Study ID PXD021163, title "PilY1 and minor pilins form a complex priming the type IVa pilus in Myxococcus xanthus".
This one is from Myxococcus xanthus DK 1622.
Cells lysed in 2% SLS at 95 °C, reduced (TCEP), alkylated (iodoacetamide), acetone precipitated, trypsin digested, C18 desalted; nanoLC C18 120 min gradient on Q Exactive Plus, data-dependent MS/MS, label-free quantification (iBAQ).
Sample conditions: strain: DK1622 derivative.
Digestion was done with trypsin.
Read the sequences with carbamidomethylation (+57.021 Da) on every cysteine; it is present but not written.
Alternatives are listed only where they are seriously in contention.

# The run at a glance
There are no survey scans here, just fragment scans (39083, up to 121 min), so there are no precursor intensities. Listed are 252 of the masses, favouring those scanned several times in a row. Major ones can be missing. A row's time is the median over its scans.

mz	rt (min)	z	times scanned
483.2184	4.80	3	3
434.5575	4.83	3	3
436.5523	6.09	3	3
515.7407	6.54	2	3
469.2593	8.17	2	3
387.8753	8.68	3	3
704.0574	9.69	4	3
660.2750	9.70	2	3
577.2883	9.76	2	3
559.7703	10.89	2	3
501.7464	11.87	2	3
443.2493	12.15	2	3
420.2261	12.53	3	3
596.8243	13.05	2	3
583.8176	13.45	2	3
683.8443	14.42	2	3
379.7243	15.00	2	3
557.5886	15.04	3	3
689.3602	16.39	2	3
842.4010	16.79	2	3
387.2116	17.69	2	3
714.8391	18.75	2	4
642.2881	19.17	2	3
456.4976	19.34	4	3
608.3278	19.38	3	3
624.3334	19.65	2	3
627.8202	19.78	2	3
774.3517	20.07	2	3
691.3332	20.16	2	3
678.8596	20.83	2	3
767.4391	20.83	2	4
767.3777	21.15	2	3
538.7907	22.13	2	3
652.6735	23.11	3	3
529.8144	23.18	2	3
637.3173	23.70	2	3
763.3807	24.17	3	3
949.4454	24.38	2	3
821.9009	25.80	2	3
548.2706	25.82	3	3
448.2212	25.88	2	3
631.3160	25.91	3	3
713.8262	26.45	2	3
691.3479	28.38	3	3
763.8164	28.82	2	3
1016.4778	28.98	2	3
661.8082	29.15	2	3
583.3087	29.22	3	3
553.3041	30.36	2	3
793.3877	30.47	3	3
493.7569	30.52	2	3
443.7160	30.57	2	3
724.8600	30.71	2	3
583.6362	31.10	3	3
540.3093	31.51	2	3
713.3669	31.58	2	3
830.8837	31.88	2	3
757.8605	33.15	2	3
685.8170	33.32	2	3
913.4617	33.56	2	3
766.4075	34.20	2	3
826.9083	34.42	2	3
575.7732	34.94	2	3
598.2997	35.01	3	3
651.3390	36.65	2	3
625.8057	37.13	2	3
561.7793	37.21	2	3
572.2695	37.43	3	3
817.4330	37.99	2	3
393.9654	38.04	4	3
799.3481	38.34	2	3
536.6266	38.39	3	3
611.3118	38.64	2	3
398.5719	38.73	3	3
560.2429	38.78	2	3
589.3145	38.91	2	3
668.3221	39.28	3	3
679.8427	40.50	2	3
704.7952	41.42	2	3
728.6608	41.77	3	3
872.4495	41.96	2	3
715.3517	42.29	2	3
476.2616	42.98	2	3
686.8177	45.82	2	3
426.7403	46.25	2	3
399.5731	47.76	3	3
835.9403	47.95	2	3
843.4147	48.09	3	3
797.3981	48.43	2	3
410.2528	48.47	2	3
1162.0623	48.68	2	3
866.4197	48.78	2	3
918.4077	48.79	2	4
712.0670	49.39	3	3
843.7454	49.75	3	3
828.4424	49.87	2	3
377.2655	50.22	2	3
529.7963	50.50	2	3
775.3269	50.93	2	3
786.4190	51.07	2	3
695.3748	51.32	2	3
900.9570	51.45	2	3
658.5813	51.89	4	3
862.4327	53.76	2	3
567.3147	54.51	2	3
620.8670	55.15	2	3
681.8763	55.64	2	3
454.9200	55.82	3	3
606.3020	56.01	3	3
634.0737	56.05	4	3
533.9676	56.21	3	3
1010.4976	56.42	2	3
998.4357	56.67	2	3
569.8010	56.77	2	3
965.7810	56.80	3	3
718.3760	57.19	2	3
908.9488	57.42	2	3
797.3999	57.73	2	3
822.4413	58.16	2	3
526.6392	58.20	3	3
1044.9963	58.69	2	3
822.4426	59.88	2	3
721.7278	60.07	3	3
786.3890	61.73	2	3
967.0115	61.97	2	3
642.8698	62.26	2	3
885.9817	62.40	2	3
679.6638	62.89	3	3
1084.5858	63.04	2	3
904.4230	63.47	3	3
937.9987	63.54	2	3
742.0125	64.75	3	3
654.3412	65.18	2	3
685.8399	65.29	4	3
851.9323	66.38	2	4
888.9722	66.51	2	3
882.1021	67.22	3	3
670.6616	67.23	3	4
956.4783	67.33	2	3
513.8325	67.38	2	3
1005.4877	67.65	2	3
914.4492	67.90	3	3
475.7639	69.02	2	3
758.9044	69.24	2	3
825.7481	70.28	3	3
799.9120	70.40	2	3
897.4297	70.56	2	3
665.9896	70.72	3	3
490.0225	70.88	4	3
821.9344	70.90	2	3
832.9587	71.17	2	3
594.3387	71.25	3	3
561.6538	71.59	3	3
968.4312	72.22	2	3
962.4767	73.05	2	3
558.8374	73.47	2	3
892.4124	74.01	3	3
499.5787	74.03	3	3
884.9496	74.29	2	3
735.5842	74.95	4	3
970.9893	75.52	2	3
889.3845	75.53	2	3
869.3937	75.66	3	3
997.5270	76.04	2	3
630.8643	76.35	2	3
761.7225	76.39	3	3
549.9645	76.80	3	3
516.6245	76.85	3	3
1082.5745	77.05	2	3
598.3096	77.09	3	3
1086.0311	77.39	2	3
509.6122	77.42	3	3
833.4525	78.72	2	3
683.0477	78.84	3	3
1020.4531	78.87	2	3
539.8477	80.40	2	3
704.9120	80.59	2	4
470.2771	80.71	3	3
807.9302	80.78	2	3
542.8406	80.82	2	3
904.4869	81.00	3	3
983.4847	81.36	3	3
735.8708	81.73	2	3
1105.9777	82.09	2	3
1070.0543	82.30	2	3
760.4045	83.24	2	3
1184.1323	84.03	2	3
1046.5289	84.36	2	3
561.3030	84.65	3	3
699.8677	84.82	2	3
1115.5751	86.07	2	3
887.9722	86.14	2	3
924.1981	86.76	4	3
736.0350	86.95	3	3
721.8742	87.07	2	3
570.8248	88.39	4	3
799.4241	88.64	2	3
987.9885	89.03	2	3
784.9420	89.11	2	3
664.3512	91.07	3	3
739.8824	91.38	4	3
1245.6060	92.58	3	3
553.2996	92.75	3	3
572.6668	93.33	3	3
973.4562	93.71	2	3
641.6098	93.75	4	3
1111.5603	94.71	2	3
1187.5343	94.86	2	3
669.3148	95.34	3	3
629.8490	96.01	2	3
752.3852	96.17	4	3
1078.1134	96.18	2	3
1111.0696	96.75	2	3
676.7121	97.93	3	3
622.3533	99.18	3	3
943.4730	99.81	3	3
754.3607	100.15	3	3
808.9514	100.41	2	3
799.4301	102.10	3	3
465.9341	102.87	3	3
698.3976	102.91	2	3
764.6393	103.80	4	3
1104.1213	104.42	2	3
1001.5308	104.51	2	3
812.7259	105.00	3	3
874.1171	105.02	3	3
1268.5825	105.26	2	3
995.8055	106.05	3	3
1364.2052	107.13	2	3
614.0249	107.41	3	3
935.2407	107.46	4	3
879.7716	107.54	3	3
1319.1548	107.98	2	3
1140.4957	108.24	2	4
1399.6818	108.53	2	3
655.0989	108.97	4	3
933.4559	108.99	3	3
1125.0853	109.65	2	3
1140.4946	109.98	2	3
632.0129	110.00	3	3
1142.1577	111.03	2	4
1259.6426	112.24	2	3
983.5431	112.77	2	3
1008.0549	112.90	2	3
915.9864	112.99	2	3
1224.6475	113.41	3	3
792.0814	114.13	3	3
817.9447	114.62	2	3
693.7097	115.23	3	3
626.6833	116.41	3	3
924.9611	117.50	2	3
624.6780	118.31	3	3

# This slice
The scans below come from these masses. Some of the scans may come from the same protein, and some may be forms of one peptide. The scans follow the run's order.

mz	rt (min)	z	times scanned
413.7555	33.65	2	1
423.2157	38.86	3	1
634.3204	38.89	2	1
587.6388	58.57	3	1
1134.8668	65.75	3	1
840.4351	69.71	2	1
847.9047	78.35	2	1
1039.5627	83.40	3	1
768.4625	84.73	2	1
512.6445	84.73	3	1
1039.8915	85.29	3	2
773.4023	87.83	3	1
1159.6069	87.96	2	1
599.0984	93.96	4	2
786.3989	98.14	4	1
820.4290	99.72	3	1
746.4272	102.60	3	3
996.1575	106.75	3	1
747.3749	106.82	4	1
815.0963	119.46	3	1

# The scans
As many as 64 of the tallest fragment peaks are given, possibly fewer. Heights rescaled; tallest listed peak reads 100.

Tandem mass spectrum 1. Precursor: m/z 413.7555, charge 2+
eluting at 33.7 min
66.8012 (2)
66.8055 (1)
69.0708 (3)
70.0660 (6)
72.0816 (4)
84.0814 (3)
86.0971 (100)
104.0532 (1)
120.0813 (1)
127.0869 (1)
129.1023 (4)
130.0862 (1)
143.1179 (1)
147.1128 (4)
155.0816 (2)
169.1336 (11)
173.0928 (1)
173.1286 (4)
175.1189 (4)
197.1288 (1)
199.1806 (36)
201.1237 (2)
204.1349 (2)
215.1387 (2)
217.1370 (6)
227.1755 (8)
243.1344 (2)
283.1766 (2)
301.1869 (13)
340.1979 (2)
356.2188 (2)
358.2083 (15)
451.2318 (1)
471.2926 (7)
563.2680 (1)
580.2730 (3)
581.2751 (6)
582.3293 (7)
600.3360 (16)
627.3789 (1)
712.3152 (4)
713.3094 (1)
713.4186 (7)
Assigned peaks:
147.11 y1
204.13 y2
301.19 y3
358.21 y4
471.29 y5
600.34 y6
713.42 y7
227.18 b2
356.22 b3
129.10 y1-H2O
130.09 y1-NH3
283.18 y3-H2O
340.20 y4-H2O
582.33 y6-H2O
199.18 a2
127.09 GP-CO internal
155.08 GP internal
215.14 IE-CO internal
243.13 IE internal
70.07 P immonium
84.08 K-NH3 immonium
86.10 L/I immonium
Hits:
1) IIELGPGK 0.99
Protein: Malonyl CoA-acyl carrier protein transacylase (fabD, Q1D340)

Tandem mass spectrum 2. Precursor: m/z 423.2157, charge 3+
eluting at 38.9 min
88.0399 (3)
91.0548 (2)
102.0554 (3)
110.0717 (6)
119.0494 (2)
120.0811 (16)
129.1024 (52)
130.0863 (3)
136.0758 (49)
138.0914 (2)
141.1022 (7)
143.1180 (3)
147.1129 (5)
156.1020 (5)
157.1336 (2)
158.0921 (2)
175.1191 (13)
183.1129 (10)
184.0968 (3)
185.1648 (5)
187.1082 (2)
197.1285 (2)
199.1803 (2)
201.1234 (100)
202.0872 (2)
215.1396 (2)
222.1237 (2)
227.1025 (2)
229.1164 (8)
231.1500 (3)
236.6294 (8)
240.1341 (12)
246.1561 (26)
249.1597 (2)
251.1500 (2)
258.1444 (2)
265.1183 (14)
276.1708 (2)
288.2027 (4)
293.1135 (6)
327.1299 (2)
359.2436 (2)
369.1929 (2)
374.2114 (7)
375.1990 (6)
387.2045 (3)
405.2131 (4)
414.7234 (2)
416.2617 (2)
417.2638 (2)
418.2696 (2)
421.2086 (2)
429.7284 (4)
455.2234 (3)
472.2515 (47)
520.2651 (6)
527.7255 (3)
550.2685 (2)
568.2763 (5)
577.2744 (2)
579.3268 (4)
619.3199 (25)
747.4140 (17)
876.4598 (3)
Assigned peaks:
175.12 y1
246.16 y2
375.20 y3
472.25 y4
236.63 y4++
619.32 y5
747.41 y6
374.21 y6++
876.46 y7
520.27 y8++
229.12 b2
158.09 y1-NH3
455.22 y4-NH3
429.73 y7-H2O++
88.04 a1
201.12 a2
227.10 PE internal
240.13 EK-H2O internal
258.14 EK internal
265.12 YE-CO internal
276.17 KF internal
293.11 YE internal
387.20 EKF-H2O internal
405.21 EKF internal
421.21 YEK internal
568.28 YEKF internal
102.06 E immonium
120.08 F immonium
136.08 Y immonium
Hits:
1) DLYEKFPEAR 0.99
Protein: Malonyl CoA-acyl carrier protein transacylase (fabD, Q1D340)

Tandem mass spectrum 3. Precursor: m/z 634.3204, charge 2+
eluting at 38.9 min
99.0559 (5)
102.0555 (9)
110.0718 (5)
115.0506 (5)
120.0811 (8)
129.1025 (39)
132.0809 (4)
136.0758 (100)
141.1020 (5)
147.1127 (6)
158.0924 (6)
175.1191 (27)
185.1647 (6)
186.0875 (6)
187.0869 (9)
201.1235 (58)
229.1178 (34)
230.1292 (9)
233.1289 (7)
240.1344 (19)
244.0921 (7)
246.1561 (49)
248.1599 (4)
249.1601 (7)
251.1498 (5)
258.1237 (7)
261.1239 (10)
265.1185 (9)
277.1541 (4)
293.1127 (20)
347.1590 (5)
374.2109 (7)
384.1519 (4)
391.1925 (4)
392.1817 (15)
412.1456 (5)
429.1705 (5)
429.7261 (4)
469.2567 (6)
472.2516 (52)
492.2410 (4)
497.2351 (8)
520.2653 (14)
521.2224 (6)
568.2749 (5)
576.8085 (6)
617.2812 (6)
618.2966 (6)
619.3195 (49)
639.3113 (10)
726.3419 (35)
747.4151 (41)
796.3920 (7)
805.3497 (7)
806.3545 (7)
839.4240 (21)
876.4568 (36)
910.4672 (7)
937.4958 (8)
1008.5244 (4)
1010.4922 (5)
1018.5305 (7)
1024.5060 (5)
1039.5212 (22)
The same neutral mass as scan 2, in a different charge state and at about the same time. The peaks in common include scan 2's y1, y2, y4, y5, y6, y6++, y7 and y8++.
Assigned peaks:
175.12 y1
246.16 y2
472.25 y4
619.32 y5
747.42 y6
374.21 y6++
876.46 y7
1039.52 y8
520.27 y8++
576.81 y9++
229.12 b2
392.18 b3
521.22 b4
796.39 b6
158.09 y1-NH3
429.73 y7-H2O++
201.12 a2
249.16 LY-CO internal
265.12 YE-CO internal
277.15 LY internal
293.11 YE internal
568.27 YEKF internal
102.06 E immonium
120.08 F immonium
136.08 Y immonium
Hits:
1) DLYEKFPEAR 0.99
Protein: Malonyl CoA-acyl carrier protein transacylase (fabD, Q1D340)
Likely co-fragmented peptide: GGENALSFTSER/2 at m/z 634.30, with b2 115.05, b3 244.09, y3 391.19, b5 429.17, y4 492.24, y5 639.31, y6 726.34, y7 839.42, y8 910.47, y9 1024.51

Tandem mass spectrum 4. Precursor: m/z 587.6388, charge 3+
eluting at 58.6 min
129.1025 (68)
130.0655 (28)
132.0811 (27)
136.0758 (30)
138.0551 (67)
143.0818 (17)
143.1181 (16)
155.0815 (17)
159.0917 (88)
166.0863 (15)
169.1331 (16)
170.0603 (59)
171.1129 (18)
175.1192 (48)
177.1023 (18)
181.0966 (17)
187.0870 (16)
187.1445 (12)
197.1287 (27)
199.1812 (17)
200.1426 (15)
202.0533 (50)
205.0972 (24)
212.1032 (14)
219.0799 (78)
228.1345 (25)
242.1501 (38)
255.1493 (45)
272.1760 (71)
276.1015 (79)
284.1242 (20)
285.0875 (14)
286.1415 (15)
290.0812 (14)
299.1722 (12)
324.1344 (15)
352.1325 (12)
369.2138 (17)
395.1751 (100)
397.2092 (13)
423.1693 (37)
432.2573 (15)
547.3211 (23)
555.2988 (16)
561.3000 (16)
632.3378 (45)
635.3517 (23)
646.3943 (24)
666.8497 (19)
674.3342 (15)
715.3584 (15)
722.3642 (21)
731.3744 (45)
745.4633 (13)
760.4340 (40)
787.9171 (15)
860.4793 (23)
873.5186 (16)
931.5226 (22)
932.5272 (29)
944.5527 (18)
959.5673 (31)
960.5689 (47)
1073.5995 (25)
Assigned peaks:
175.12 y1
432.26 y4
561.30 y5
632.34 y6
760.43 y7
873.52 y8
944.55 y9
1073.60 y10
666.85 y12++
731.37 y13++
787.92 y14++
722.36 y13-H2O++
272.18 a2
286.14 EGV internal
159.09 W immonium
Hits:
1) WIECVEALKAEGVTR 0.99
Protein: Malonyl CoA-acyl carrier protein transacylase (fabD, Q1D340)

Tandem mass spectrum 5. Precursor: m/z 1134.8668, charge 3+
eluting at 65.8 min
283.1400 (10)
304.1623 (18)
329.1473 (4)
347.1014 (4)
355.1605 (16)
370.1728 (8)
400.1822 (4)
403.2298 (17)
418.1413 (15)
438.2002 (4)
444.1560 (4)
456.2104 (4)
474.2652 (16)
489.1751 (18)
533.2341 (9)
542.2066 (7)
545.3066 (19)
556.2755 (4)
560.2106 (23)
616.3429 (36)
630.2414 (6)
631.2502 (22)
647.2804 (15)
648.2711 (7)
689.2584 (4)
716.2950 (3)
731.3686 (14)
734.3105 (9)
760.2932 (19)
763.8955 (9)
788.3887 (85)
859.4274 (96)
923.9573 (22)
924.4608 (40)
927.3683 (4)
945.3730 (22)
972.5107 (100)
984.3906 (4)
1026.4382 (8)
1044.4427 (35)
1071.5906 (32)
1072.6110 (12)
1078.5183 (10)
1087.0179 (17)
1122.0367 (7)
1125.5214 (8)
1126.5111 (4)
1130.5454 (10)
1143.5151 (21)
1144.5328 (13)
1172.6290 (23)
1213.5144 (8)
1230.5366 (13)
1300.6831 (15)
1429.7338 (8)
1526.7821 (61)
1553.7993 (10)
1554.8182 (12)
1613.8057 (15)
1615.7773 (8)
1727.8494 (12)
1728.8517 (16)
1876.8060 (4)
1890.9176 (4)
Assigned peaks:
304.16 y2
403.23 y3
474.27 y4
545.31 y5
616.34 y6
731.37 y7
788.39 y8
859.43 y9
972.51 y10
1071.59 y11
1172.63 y12
1300.68 y13
1429.73 y14
1526.78 y15
763.90 y15++
1613.81 y16
1727.85 y17
1890.92 y18
1087.02 y21++
1130.55 y22++
418.14 b4
489.18 b5
560.21 b6
631.25 b7
760.29 b8
945.37 b10
1044.44 b11
1143.52 b12
1230.54 b13
1876.81 b19
1078.52 y21-NH3++
1122.04 y22-NH3++
542.21 b6-H2O
927.37 b10-H2O
1026.44 b11-H2O
1213.51 b13-NH3
283.14 PAN internal
329.15 DAAA internal
347.10 ACD internal
355.16 PEQ internal
370.17 SPAN internal
456.21 PEQT internal
647.28 PANYNS internal
1728.85 y17 M+1
Hits:
1) AACDAAAEGQVVSPANYNSPEQTVIAGDAAAVER 0.99
Protein: Malonyl CoA-acyl carrier protein transacylase (fabD, Q1D340)

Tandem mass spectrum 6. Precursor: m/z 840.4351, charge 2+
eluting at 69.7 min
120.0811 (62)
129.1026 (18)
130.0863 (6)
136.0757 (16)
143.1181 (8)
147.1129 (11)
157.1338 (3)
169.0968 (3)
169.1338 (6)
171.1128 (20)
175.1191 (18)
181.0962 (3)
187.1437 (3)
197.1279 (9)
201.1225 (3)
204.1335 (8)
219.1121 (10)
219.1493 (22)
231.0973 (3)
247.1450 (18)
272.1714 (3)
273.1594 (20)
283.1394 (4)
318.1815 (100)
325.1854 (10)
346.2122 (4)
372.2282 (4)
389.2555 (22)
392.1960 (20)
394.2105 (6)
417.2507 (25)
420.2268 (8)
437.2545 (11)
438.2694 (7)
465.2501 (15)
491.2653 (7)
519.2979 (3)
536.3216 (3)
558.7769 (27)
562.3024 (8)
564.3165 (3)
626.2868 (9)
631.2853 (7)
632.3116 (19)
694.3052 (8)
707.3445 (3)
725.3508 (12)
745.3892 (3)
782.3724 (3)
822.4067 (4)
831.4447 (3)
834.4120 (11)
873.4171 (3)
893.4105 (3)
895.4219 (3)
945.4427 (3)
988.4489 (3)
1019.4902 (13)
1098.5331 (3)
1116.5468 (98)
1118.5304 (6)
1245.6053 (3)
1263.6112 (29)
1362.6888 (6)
Assigned peaks:
147.11 y1
204.13 y2
392.20 y4
491.27 y5
562.30 y6
834.41 y9
1019.49 y11
1116.55 y12
558.78 y12++
1263.61 y13
632.31 y13++
1362.69 y14
171.11 b2
318.18 b3
417.25 b4
564.32 b5
129.10 y1-H2O
130.09 y1-NH3
945.44 y10-NH3
1098.53 y12-H2O
1245.61 y13-H2O
143.12 a2
389.26 a4
536.32 a5
219.11 AF internal
219.15 FV-CO internal
247.15 FV internal
283.14 PGQ internal
394.21 FVF internal
465.25 AFVF internal
120.08 F immonium
Hits:
1) VAFVFPGQGSQAVGMGK 0.99
Protein: Malonyl CoA-acyl carrier protein transacylase (fabD, Q1D340)

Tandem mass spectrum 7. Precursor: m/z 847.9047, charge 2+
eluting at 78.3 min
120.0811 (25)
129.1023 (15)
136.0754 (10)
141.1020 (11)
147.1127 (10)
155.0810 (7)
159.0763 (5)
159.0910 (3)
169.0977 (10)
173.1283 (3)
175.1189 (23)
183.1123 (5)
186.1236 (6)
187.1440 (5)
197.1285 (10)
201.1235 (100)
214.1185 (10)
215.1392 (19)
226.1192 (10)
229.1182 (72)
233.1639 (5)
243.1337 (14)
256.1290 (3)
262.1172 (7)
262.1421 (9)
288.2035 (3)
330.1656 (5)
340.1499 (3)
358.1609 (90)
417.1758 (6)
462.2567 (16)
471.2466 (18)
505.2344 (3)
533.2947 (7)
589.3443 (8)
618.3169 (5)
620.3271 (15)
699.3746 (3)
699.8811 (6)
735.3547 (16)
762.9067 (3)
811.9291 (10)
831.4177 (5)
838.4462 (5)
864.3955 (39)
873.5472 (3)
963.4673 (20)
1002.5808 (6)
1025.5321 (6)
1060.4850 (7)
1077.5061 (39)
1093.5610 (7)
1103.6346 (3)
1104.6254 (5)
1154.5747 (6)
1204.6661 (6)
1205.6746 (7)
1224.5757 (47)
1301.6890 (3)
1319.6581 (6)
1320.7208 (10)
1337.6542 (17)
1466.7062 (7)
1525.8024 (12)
Assigned peaks:
147.11 y1
262.14 y2
462.26 y4
533.29 y5
620.33 y6
735.35 y7
864.40 y8
963.47 y9
1077.51 y10
1224.58 y11
1337.65 y12
1466.71 y13
229.12 b2
358.16 b3
471.25 b4
618.32 b5
831.42 b7
129.10 y1-H2O
1060.49 y10-NH3
1319.66 y12-H2O
340.15 b3-H2O
201.12 a2
330.17 a3
159.08 SA internal
186.12 NV-CO internal
214.12 NV internal
215.14 IE-CO internal
243.13 IE internal
262.12 FN internal
120.08 F immonium
Hits:
1) DIELFNVEDSASLDK 0.90
Protein: Malonyl CoA-acyl carrier protein transacylase (fabD, Q1D340)

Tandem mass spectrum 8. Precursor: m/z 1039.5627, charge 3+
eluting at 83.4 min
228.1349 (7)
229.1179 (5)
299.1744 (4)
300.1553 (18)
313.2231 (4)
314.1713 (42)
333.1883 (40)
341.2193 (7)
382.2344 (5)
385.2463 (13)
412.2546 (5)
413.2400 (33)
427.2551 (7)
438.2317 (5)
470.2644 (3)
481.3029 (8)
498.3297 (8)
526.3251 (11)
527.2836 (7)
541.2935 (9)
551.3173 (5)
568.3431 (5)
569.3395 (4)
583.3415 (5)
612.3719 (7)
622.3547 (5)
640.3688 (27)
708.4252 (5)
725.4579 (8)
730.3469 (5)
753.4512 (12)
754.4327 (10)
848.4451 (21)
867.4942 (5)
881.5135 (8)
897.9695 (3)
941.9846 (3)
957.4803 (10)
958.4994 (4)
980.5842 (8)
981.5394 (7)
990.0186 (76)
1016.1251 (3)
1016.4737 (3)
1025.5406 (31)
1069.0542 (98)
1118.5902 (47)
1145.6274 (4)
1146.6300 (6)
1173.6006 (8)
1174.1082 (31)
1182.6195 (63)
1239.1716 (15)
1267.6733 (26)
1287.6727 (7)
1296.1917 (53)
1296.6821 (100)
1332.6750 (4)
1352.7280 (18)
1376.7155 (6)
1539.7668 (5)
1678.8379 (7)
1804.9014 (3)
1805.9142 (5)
Assigned peaks:
333.19 y3
730.35 y7
957.48 y9
848.45 y16++
897.97 y17++
990.02 y19++
1025.54 y20++
1069.05 y21++
1118.59 y22++
1182.62 y23++
1239.17 y24++
1267.67 y25++
1296.19 y26++
1352.73 y27++
314.17 b3
413.24 b4
526.33 b5
583.34 b6
640.37 b7
753.45 b8
881.51 b9
980.58 b10
1678.84 y16-NH3
1174.11 y23-NH3++
1287.67 y26-NH3++
622.35 b7-H2O
385.25 a4
498.33 a5
612.37 a7
725.46 a8
228.13 QV internal
229.12 EV internal
299.17 GIQ internal
300.16 AEV internal
341.22 IQV internal
1296.68 y26++ M+1
Hits:
1) LAEVLGGIQVSAPSVPVVTNVEARPNADASR 0.99
Protein: Malonyl CoA-acyl carrier protein transacylase (fabD, Q1D340)

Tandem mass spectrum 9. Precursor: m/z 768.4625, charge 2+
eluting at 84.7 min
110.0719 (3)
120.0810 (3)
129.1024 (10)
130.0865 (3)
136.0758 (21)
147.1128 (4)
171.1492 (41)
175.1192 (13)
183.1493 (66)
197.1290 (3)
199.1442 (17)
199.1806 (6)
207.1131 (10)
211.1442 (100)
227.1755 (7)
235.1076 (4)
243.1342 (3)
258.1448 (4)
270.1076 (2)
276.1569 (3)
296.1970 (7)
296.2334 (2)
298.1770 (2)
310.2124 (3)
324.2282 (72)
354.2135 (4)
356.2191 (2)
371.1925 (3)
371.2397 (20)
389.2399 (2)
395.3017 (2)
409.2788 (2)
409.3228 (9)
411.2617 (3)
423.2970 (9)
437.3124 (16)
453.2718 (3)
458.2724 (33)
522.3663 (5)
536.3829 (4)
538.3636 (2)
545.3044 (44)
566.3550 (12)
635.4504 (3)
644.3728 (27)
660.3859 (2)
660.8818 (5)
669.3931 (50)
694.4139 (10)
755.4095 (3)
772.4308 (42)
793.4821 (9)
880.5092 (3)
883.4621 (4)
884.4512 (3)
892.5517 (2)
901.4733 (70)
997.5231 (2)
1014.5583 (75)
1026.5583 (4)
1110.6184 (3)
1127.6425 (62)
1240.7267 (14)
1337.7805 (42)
Assigned peaks:
175.12 y1
371.24 y3
458.27 y4
545.30 y5
644.37 y6
772.43 y7
901.47 y8
1014.56 y9
1127.64 y10
1240.73 y11
1337.78 y12
669.39 y12++
199.14 b2
296.20 b3
409.28 b4
522.37 b5
635.45 b6
892.55 b8
354.21 y3-NH3
755.41 y7-NH3
883.46 y8-H2O
884.45 y8-NH3
997.52 y9-NH3
1110.62 y10-NH3
660.39 y12-H2O++
660.88 y12-NH3++
171.15 a2
183.15 PL-CO internal
197.13 VP internal
199.18 LL-CO internal
211.14 PL internal
227.18 LL internal
243.13 LE internal
310.21 VPL internal
324.23 PLL internal
356.22 LLE internal
371.19 LEQ internal
423.30 VPLL internal
437.31 PLLL internal
566.36 PLLLE internal
694.41 PLLLEQ internal
Hits:
1) VVPLLLEQVSSPVR 0.99
Protein: Malonyl CoA-acyl carrier protein transacylase (fabD, Q1D340)

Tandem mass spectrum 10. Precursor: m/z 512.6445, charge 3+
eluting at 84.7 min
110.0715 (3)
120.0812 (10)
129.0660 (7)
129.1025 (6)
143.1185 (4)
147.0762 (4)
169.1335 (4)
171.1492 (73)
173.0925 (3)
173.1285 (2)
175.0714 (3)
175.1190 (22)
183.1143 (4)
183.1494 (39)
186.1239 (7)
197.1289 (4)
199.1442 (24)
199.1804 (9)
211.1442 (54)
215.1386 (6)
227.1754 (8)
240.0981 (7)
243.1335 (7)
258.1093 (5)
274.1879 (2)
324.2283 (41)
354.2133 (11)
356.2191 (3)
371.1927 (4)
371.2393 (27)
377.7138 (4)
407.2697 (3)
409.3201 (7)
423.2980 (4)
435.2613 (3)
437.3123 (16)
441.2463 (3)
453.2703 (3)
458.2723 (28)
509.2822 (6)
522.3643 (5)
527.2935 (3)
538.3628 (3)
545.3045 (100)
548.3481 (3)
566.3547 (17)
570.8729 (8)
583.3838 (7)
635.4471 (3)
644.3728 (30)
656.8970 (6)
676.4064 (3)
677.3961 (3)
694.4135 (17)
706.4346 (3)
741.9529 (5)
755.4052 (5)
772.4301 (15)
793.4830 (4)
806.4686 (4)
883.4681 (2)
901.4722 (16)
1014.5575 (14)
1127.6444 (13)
Same neutral mass as scan 9, at another charge and at about the same time. Recurring here: that scan's y3, y4, y5, y6, y7, y8, y9 and y10.
Assigned peaks:
175.12 y1
274.19 y2
371.24 y3
186.12 y3++
458.27 y4
545.30 y5
644.37 y6
772.43 y7
901.47 y8
1014.56 y9
1127.64 y10
199.14 b2
522.36 b5
635.45 b6
354.21 y3-NH3
441.25 y4-NH3
527.29 y5-H2O
755.41 y7-NH3
377.71 y7-H2O++
883.47 y8-H2O
171.15 a2
147.08 SS-CO internal
169.13 VP-CO internal
175.07 SS internal
183.15 PL-CO internal
197.13 VP internal
199.18 LL-CO internal
211.14 PL internal
215.14 LE-CO internal
227.18 LL internal
240.10 EQ-H2O internal
243.13 LE internal
258.11 EQ internal
324.23 PLL internal
356.22 LLE internal
371.19 LEQ internal
423.30 VPLL internal
437.31 PLLL internal
566.35 PLLLE internal
694.41 PLLLEQ internal
Hits:
1) VVPLLLEQVSSPVR 0.99
Protein: Malonyl CoA-acyl carrier protein transacylase (fabD, Q1D340)

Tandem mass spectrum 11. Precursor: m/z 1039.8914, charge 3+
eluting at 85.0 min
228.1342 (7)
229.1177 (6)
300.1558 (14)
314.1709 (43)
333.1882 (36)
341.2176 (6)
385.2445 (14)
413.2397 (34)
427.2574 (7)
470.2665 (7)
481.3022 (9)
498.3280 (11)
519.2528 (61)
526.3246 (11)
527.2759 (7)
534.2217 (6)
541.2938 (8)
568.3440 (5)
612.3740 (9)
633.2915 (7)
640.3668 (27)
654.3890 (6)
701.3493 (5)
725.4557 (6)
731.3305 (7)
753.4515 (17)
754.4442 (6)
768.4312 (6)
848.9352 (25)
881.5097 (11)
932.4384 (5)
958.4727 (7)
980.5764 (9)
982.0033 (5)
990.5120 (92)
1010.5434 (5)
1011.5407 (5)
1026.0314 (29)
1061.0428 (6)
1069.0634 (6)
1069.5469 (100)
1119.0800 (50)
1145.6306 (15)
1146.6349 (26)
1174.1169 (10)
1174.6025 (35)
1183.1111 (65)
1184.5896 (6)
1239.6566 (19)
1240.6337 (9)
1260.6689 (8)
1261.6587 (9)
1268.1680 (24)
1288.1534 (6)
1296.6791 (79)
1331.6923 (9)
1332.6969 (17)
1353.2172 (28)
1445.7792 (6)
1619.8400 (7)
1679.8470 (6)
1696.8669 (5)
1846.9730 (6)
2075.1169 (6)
Relative to scan 8, the neutral mass is about 0.99 Da heavier. The peaks in common include scan 8's b3, b4, b5, b7, b8, b9, b10 and y3. Moved by the same mass, divided by the ion's charge: that scan's y7 to 731.33, y9 to 958.47, y16++ to 848.94, y19++ to 990.51, y20++ to 1026.03.
Assigned peaks:
333.19 y3
519.25 y5
731.33 y7
958.47 y9
1696.87 y16
848.94 y16++
990.51 y19++
1026.03 y20++
1069.55 y21++
1119.08 y22++
1183.11 y23++
1239.66 y24++
1268.17 y25++
1296.68 y26++
1353.22 y27++
314.17 b3
413.24 b4
526.32 b5
640.37 b7
753.45 b8
881.51 b9
980.58 b10
1679.85 y16-NH3
982.00 y19-NH3++
1061.04 y21-NH3++
1174.60 y23-NH3++
1288.15 y26-NH3++
385.24 a4
498.33 a5
612.37 a7
725.46 a8
228.13 QV internal
229.12 EV internal
300.16 AEV internal
341.22 IQV internal
Hits:
1) LAEVLGGIQVSAPSVPVVTNVEARPN[+0.9840]ADASR 0.90
Protein: Malonyl CoA-acyl carrier protein transacylase (fabD, Q1D340)

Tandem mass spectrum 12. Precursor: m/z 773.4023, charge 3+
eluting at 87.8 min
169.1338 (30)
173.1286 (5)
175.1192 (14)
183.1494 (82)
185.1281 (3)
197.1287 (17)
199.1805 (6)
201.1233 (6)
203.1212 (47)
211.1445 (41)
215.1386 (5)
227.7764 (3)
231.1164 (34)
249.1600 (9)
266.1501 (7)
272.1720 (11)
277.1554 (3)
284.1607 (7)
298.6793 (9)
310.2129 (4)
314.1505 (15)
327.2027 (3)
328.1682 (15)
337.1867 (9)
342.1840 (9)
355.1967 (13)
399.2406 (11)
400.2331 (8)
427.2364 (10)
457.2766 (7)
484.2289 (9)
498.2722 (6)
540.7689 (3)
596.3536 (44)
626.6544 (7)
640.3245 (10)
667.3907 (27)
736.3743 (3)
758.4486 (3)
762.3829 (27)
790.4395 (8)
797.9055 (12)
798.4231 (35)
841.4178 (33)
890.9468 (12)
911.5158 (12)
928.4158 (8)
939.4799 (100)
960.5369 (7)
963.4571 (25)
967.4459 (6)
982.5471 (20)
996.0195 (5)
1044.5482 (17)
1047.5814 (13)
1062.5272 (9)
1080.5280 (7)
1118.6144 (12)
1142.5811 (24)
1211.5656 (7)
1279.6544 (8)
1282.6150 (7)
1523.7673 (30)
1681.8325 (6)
Assigned peaks:
175.12 y1
272.17 y2
400.23 y3
596.35 y5
298.68 y5++
667.39 y6
798.42 y7
911.52 y8
982.55 y9
1142.58 y10
1279.65 y11
640.32 y11++
1523.77 y13
762.38 y13++
797.91 y14++
1681.83 y15
841.42 y15++
890.95 y16++
939.48 y17++
996.02 y18++
1044.55 y19++
231.12 b2
328.17 b3
203.12 a2
169.13 PV-CO internal
183.15 PL-CO internal
185.13 AL internal
197.13 PV internal
211.14 PL internal
266.15 PVS-H2O internal
284.16 PVS internal
310.21 LPV internal
342.18 MPL internal
355.20 PVSA internal
Hits:
1) VMPLPVSAPFHCALMAPVQPR 0.99
Protein: Malonyl CoA-acyl carrier protein transacylase (fabD, Q1D340)

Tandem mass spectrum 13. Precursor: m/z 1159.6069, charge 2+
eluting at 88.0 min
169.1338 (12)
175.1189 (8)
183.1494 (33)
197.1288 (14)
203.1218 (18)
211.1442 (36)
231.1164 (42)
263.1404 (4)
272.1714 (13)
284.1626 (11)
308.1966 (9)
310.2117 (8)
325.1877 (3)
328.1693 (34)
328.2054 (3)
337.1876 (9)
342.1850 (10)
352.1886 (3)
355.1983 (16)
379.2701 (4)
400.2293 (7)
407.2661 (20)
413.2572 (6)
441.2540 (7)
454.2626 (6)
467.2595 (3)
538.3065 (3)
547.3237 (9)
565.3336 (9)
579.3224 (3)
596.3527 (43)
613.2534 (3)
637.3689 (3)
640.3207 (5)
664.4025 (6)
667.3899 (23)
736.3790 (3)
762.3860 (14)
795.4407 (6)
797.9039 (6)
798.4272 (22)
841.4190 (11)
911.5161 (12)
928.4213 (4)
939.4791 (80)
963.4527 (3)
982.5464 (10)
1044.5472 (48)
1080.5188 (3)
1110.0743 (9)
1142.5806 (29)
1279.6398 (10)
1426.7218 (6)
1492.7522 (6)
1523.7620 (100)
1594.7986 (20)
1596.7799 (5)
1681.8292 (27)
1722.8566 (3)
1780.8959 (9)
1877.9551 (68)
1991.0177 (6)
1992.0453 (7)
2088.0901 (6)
Same neutral mass as scan 12, at another charge and at about the same time. The peaks in common include that scan's y11++, y13, y13++, y14++, y15, y15++, y17++ and y19++.
Assigned peaks:
175.12 y1
272.17 y2
400.23 y3
596.35 y5
667.39 y6
798.43 y7
911.52 y8
982.55 y9
1142.58 y10
1279.64 y11
640.32 y11++
1426.72 y12
1523.76 y13
762.39 y13++
1594.80 y14
797.90 y14++
1681.83 y15
841.42 y15++
1780.90 y16
1877.96 y17
939.48 y17++
1991.02 y18
2088.09 y19
1044.55 y19++
1110.07 y20++
231.12 b2
328.17 b3
441.25 b4
538.31 b5
637.37 b6
795.44 b8
1722.86 b16
579.32 y5-NH3
203.12 a2
413.26 a4
169.13 PV-CO internal
183.15 PL-CO internal
197.13 PV internal
211.14 PL internal
284.16 PVS internal
308.20 PLP internal
310.21 LPV internal
325.19 PVQ internal
342.19 MPL internal
355.20 PVSA internal
407.27 PLPV internal
565.33 PLPVSA internal
613.25 PFHCA internal
Hits:
1) VMPLPVSAPFHCALMAPVQPR 0.99
Protein: Malonyl CoA-acyl carrier protein transacylase (fabD, Q1D340)

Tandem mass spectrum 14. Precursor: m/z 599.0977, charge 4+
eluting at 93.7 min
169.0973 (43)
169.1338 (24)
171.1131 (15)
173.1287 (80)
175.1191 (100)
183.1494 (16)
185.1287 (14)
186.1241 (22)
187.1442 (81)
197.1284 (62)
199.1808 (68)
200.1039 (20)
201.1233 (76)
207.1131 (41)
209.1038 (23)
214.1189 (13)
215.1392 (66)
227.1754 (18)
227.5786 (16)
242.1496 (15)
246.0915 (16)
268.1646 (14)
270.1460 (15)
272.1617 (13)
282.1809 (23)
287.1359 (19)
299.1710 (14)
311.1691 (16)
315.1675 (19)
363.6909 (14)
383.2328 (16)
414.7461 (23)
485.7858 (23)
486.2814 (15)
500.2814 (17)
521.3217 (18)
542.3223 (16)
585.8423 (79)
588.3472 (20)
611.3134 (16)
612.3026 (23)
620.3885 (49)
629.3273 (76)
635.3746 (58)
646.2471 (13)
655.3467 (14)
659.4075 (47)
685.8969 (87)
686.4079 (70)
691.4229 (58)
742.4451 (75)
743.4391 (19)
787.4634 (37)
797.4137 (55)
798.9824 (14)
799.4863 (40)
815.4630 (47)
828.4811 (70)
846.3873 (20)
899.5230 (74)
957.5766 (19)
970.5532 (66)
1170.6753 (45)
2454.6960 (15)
Assigned peaks:
175.12 y1
521.32 y4
620.39 y5
691.42 y6
828.48 y7
414.75 y7++
899.52 y8
970.55 y9
485.79 y9++
542.32 y10++
1170.68 y11
585.84 y11++
635.37 y12++
685.90 y13++
742.45 y14++
798.98 y15++
215.14 b2
629.33 b6
797.41 b8
197.13 b2-H2O
268.16 b3-H2O
611.31 b6-H2O
612.30 b6-NH3
187.14 a2
169.10 PA internal
171.11 AV internal
173.13 TV-CO internal
185.13 AI internal
199.18 IL-CO internal
201.12 TV internal
209.10 AH internal
227.18 IL internal
272.16 SLA internal
282.18 PAI internal
287.14 TAN internal
Hits:
1) LTANTQPAILTVSLAAHAVFAKR 0.99
Protein: Malonyl CoA-acyl carrier protein transacylase (fabD, Q1D340)

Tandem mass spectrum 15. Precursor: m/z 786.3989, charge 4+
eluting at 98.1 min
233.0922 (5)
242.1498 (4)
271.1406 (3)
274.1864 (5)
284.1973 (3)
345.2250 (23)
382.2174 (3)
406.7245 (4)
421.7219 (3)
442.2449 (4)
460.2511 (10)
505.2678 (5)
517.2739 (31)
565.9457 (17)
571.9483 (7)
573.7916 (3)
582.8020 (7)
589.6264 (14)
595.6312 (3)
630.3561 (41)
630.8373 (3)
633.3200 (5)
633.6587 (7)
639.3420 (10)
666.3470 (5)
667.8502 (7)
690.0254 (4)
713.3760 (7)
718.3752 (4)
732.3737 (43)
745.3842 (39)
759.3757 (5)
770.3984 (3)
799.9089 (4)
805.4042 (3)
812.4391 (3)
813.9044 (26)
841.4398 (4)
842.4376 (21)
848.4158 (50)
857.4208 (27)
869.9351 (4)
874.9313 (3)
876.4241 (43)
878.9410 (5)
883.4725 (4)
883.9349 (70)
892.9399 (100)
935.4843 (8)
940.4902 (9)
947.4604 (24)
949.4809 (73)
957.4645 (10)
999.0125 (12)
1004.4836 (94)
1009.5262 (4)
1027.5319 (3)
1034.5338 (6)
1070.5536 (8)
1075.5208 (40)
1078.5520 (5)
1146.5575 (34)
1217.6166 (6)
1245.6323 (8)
Assigned peaks:
274.19 y2
345.23 y3
460.25 y4
517.27 y5
630.36 y6
745.38 y7
876.42 y8
947.46 y9
1004.48 y10
1075.52 y11
1146.56 y12
1245.63 y13
382.22 b4
713.38 b7
812.44 b8
406.72 b8++
883.47 b9
442.24 b9++
582.80 b12++
639.34 b13++
667.85 b14++
732.37 b15++
813.90 b16++
857.42 b17++
571.95 b17+++
892.94 b18++
595.63 b18+++
949.48 b19++
633.32 b19+++
999.01 b20++
666.35 b20+++
1034.53 b21++
690.03 b21+++
848.42 b17-H2O++
883.93 b18-H2O++
242.15 VAA internal
271.14 AAGA internal
284.20 ALV internal
633.66 b19+++ M+1
Hits:
1) RGPAPSFVAGHSLGEYSALVAAGAMDLGDAVR 0.98
Protein: Malonyl CoA-acyl carrier protein transacylase (fabD, Q1D340)

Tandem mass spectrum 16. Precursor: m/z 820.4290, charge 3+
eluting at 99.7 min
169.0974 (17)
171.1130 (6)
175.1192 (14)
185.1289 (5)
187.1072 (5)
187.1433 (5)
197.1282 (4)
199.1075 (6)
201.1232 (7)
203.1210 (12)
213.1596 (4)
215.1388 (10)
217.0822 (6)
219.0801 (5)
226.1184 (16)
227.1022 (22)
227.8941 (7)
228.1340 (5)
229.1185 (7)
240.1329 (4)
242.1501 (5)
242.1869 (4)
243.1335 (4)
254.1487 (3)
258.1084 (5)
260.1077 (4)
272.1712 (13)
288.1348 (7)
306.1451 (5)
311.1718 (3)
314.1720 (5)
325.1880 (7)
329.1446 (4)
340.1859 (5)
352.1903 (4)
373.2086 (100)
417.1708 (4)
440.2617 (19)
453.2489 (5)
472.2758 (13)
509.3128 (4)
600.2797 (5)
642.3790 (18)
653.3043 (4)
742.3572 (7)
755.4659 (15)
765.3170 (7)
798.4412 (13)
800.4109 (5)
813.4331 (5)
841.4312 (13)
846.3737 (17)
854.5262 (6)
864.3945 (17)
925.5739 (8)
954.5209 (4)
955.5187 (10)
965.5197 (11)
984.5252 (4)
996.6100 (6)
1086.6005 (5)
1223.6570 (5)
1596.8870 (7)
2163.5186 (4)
Assigned peaks:
373.21 y3
187.11 y3++
472.28 y4
642.38 y6
755.47 y7
854.53 y8
925.57 y9
996.61 y10
798.44 y17++
306.15 b3
765.32 b7
864.39 b8
288.13 b3-H2O
846.37 b8-H2O
169.10 PA internal
171.11 AV internal
197.13 VP internal
199.11 PE-CO internal
213.16 VL internal
219.08 AM[+15.9949] internal
226.12 PAG internal
227.10 PE internal
228.13 AGV internal
242.15 AAV internal
258.11 QE internal
260.11 MQ internal
325.19 VPAG internal
329.14 QEA internal
453.25 PAGVGA internal
Hits:
1) GTFMQEAVPAGVGAM[+15.9949]AAVLGLVPEK 0.90
Protein: Malonyl CoA-acyl carrier protein transacylase (fabD, Q1D340)

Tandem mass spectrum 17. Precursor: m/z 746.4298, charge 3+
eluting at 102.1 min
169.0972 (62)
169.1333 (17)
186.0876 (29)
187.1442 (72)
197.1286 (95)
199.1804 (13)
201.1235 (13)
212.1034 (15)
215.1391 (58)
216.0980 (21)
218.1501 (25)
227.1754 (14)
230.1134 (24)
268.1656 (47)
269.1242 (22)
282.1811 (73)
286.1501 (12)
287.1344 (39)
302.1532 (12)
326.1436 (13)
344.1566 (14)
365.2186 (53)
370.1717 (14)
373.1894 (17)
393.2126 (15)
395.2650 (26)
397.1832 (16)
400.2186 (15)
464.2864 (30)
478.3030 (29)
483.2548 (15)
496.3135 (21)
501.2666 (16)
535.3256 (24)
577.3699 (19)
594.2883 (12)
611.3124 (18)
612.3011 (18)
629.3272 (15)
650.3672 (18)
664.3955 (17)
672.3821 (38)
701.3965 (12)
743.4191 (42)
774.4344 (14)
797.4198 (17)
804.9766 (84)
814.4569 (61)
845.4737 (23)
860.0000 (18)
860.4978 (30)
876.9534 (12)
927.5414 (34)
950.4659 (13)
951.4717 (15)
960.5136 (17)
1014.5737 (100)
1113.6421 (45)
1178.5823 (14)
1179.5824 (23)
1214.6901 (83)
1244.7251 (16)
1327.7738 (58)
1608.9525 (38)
Relative to scan 14, this peptide measures about 156.09 Da lighter. Recurring here: scan 14's b2, b6 and b8. Moved by the same mass: that scan's y4 to 365.22 (y3 here), y5 to 464.29 (y4 here), y6 to 535.33 (y5 here), y7 to 672.38 (y6 here), y8 to 743.42 (y7 here).
Assigned peaks:
218.15 y2
365.22 y3
464.29 y4
535.33 y5
268.17 y5++
672.38 y6
743.42 y7
814.46 y8
927.54 y9
1014.57 y10
1113.64 y11
1214.69 y12
1327.77 y13
664.40 y13++
1608.95 y16
804.98 y16++
215.14 b2
400.22 b4
501.27 b5
629.33 b6
797.42 b8
201.12 y2-NH3
860.00 y17-H2O++
860.50 y17-NH3++
197.13 b2-H2O
483.25 b5-H2O
611.31 b6-H2O
612.30 b6-NH3
187.14 a2
169.10 PA internal
186.09 AN internal
199.18 IL-CO internal
212.10 TQ-H2O internal
216.10 NT internal
227.18 IL internal
230.11 TQ internal
269.12 TAN-H2O internal
282.18 PAI internal
287.13 TAN internal
326.14 NTQ-H2O internal
344.16 NTQ internal
395.27 PAIL internal
496.31 PAILT internal
Hits:
1) LTANTQPAILTVSLAAHAVFAK 0.99
Protein: Malonyl CoA-acyl carrier protein transacylase (fabD, Q1D340)

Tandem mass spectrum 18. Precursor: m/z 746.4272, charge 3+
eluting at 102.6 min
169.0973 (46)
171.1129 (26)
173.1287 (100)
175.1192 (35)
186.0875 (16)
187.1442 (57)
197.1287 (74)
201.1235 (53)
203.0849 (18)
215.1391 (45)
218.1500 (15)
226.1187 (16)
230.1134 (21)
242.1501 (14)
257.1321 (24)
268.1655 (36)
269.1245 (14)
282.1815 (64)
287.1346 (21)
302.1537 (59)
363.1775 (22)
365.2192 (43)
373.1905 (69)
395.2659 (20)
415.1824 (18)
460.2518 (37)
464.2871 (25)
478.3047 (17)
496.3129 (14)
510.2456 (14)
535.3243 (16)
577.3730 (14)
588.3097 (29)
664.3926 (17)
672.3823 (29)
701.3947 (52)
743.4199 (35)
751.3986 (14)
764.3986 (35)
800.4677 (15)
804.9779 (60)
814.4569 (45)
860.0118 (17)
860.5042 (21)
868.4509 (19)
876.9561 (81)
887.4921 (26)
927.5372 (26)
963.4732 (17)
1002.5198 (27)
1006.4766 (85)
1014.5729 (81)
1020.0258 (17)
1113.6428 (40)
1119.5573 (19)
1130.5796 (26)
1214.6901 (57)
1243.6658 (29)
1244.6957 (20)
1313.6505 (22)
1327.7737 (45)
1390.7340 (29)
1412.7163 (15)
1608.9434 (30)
Same precursor as scan 17. Recurring here: scan 17's y9, y10, y11, y12, y13, y13++, y16 and y16++.
Assigned peaks:
218.15 y2
365.22 y3
464.29 y4
535.32 y5
268.17 y5++
672.38 y6
743.42 y7
814.46 y8
927.54 y9
1014.57 y10
1113.64 y11
1214.69 y12
1327.77 y13
664.39 y13++
1608.94 y16
804.98 y16++
215.14 b2
887.49 b18++
201.12 y2-NH3
197.13 b2-H2O
187.14 a2
169.10 PA internal
186.09 AN internal
226.12 QP internal
230.11 TQ internal
269.12 TAN-H2O internal
282.18 PAI internal
287.13 TAN internal
395.27 PAIL internal
496.31 PAILT internal
Hits:
1) LTANTQPAILTVSLAAHAVFAK 0.99
Protein: Malonyl CoA-acyl carrier protein transacylase (fabD, Q1D340)
Likely co-fragmented peptide: GLMAIPQHFLQDSVLQGLDR/3 at m/z 746.73, with b2 171.11, y1 175.12, b3 302.15, b4 373.19, y4 460.25, y5 588.31, y6 701.39, y7 800.47, y9 1002.52, y10 1130.58, y11 1243.67, y12 1390.73

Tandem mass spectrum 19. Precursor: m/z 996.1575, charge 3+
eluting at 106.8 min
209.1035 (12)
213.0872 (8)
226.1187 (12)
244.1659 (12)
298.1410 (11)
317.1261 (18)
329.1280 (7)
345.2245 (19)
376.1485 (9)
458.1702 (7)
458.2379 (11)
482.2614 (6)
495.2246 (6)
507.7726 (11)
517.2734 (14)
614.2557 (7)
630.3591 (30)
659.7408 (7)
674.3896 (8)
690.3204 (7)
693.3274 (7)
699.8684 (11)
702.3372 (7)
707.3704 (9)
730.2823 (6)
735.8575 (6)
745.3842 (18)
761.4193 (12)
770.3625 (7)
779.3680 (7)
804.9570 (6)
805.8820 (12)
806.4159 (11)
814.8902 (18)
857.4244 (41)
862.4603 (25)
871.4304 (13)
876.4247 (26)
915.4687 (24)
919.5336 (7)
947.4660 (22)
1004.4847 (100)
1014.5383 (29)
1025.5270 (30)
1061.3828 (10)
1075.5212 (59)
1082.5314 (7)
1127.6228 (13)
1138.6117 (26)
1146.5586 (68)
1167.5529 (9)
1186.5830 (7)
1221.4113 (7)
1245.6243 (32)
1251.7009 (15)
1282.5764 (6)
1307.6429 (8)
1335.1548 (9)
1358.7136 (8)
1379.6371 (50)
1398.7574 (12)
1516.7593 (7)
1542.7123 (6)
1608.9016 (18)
Compared with scan 15, the neutral mass is about 156.12 Da lighter. Shared peaks include scan 15's y6, y7, y8, y9, y10, y11, y12 and y13. Moved by the same mass, divided by the ion's charge: scan 15's b16++ to 735.86 (b15++ here), b17++ to 779.37 (b16++ here), b18++ to 814.89 (b17++ here), b19++ to 871.43 (b18++ here).
Assigned peaks:
345.22 y3
517.27 y5
630.36 y6
745.38 y7
876.42 y8
947.47 y9
1004.48 y10
1075.52 y11
1146.56 y12
1245.62 y13
1358.71 y14
226.12 b3
1307.64 b14
735.86 b15++
779.37 b16++
814.89 b17++
871.43 b18++
770.36 b16-H2O++
805.88 b17-H2O++
Hits:
1) GPAPSFVAGHSLGEYSALVAAGAMDLGDAVR 0.90
Protein: Malonyl CoA-acyl carrier protein transacylase (fabD, Q1D340)
Likely co-fragmented peptide: GVCPAEWMDSEDPLFILYTSGSTGKPK/3 at m/z 995.81, with y2 244.17, b3 317.13, y8 761.42, y9 862.46, y10 1025.53, y11 1138.61, y12 1251.70, y13 1398.76, y15 1608.90

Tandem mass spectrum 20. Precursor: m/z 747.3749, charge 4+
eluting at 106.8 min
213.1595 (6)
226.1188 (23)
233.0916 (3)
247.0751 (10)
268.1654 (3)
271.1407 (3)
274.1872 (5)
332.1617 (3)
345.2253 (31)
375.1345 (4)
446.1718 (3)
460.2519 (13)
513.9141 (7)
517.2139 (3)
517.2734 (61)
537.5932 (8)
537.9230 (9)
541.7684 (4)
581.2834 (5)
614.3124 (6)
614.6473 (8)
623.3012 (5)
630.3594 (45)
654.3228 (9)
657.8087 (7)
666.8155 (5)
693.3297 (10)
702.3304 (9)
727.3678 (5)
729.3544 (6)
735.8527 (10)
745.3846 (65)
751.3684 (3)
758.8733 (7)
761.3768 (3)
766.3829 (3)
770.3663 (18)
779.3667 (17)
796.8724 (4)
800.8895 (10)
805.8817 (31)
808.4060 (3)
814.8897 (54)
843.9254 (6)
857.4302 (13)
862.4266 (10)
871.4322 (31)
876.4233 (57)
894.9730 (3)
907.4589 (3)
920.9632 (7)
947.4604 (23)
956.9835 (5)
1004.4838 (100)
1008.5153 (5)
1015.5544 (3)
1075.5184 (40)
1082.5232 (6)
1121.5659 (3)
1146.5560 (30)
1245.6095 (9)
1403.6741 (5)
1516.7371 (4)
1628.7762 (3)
Same neutral mass as scan 19, in a different charge state and at about the same time. Shared peaks include scan 19's y5, y6, y7, y8, y9, y10, y11 and y12.
Assigned peaks:
274.19 y2
345.23 y3
460.25 y4
517.27 y5
630.36 y6
745.38 y7
876.42 y8
947.46 y9
1004.48 y10
1075.52 y11
1146.56 y12
226.12 b3
1121.57 b12
654.32 b14++
735.85 b15++
779.37 b16++
1628.78 b17
814.89 b17++
871.43 b18++
920.96 b19++
614.31 y13-H2O++
766.38 b9-H2O
770.37 b16-H2O++
805.88 b17-H2O++
862.43 b18-H2O++
213.16 LV internal
247.08 MD internal
271.14 AAGA internal
332.16 PSF internal
375.13 GAMD internal
Hits:
1) GPAPSFVAGHSLGEYSALVAAGAMDLGDAVR 0.99
Protein: Malonyl CoA-acyl carrier protein transacylase (fabD, Q1D340)

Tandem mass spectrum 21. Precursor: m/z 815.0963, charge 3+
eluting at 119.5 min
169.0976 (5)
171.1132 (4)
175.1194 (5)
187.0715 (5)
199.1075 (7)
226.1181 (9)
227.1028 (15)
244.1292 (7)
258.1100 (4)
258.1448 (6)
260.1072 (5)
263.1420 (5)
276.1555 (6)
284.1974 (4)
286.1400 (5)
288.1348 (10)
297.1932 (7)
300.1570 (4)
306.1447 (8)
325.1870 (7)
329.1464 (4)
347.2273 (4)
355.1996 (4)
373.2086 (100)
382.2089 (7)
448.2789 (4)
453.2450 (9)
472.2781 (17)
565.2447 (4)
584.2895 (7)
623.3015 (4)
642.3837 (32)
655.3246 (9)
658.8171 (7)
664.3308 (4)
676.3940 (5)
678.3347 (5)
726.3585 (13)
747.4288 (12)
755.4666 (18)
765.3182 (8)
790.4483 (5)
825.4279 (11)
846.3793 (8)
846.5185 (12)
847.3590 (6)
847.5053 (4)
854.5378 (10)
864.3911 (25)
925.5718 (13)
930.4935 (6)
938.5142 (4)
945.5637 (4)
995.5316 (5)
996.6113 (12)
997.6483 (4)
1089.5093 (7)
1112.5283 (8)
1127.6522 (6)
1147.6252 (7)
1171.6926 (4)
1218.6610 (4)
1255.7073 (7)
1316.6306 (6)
Relative to scan 16, this peptide measures about 16.00 Da lighter. The peaks in common include that scan's b8, y3, y4, y6, y7, y8, y9 and y10. Moved by the same mass, divided by the ion's charge: that scan's y17++ to 790.45.
Assigned peaks:
276.16 y2
373.21 y3
472.28 y4
642.38 y6
755.47 y7
854.54 y8
925.57 y9
996.61 y10
1127.65 y11
1255.71 y13
790.45 y17++
306.14 b3
565.24 b5
765.32 b7
864.39 b8
1089.51 b11
1316.63 b14
258.14 y2-H2O
355.20 y3-H2O
995.53 y21-NH3++
288.13 b3-H2O
846.38 b8-H2O
847.36 b8-NH3
169.10 PA internal
171.11 AV internal
199.11 PE-CO internal
226.12 PAG internal
227.10 PE internal
258.11 QE internal
260.11 MQ internal
284.20 AVL internal
300.16 EAV internal
325.19 VPAG internal
329.15 QEA internal
382.21 PAGVG internal
453.25 PAGVGA internal
Hits:
1) GTFMQEAVPAGVGAMAAVLGLVPEK 0.99
Protein: Malonyl CoA-acyl carrier protein transacylase (fabD, Q1D340)

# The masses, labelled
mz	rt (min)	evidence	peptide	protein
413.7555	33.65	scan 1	IIELGPGK	fabD
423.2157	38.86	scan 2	DLYEKFPEAR	fabD
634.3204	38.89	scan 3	DLYEKFPEAR	fabD
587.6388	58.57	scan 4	WIECVEALKAEGVTR	fabD
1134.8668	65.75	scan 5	AACDAAAEGQVVSPANYNSPEQTVIAGDAAAVER	fabD
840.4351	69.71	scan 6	VAFVFPGQGSQAVGMGK	fabD
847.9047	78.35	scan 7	DIELFNVEDSASLDK	fabD
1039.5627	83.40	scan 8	LAEVLGGIQVSAPSVPVVTNVEARPNADASR	fabD
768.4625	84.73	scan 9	VVPLLLEQVSSPVR	fabD
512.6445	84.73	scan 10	VVPLLLEQVSSPVR	fabD
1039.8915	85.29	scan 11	LAEVLGGIQVSAPSVPVVTNVEARPN[+0.9840]ADASR	fabD
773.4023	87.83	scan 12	VMPLPVSAPFHCALMAPVQPR	fabD
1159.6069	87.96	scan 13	VMPLPVSAPFHCALMAPVQPR	fabD
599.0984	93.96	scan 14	LTANTQPAILTVSLAAHAVFAKR	fabD
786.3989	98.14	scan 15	RGPAPSFVAGHSLGEYSALVAAGAMDLGDAVR	fabD
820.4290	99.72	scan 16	GTFMQEAVPAGVGAM[+15.9949]AAVLGLVPEK	fabD
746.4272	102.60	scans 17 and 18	LTANTQPAILTVSLAAHAVFAK	fabD
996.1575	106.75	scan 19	GPAPSFVAGHSLGEYSALVAAGAMDLGDAVR	fabD
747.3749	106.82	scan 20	GPAPSFVAGHSLGEYSALVAAGAMDLGDAVR	fabD
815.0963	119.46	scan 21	GTFMQEAVPAGVGAMAAVLGLVPEK	fabD

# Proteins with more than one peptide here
- Scans 1, 2, 3, 4, 5, 6, 7, 8, 9, 10, 11, 12, 13, 14, 15, 16, 17, 18, 19, 20 and 21: 14 peptides of Malonyl CoA-acyl carrier protein transacylase (fabD, Q1D340). These scans cover residues 4-30, 58-111, 117-141, 144-177, 190-278 and 290-304 of its 313 residues.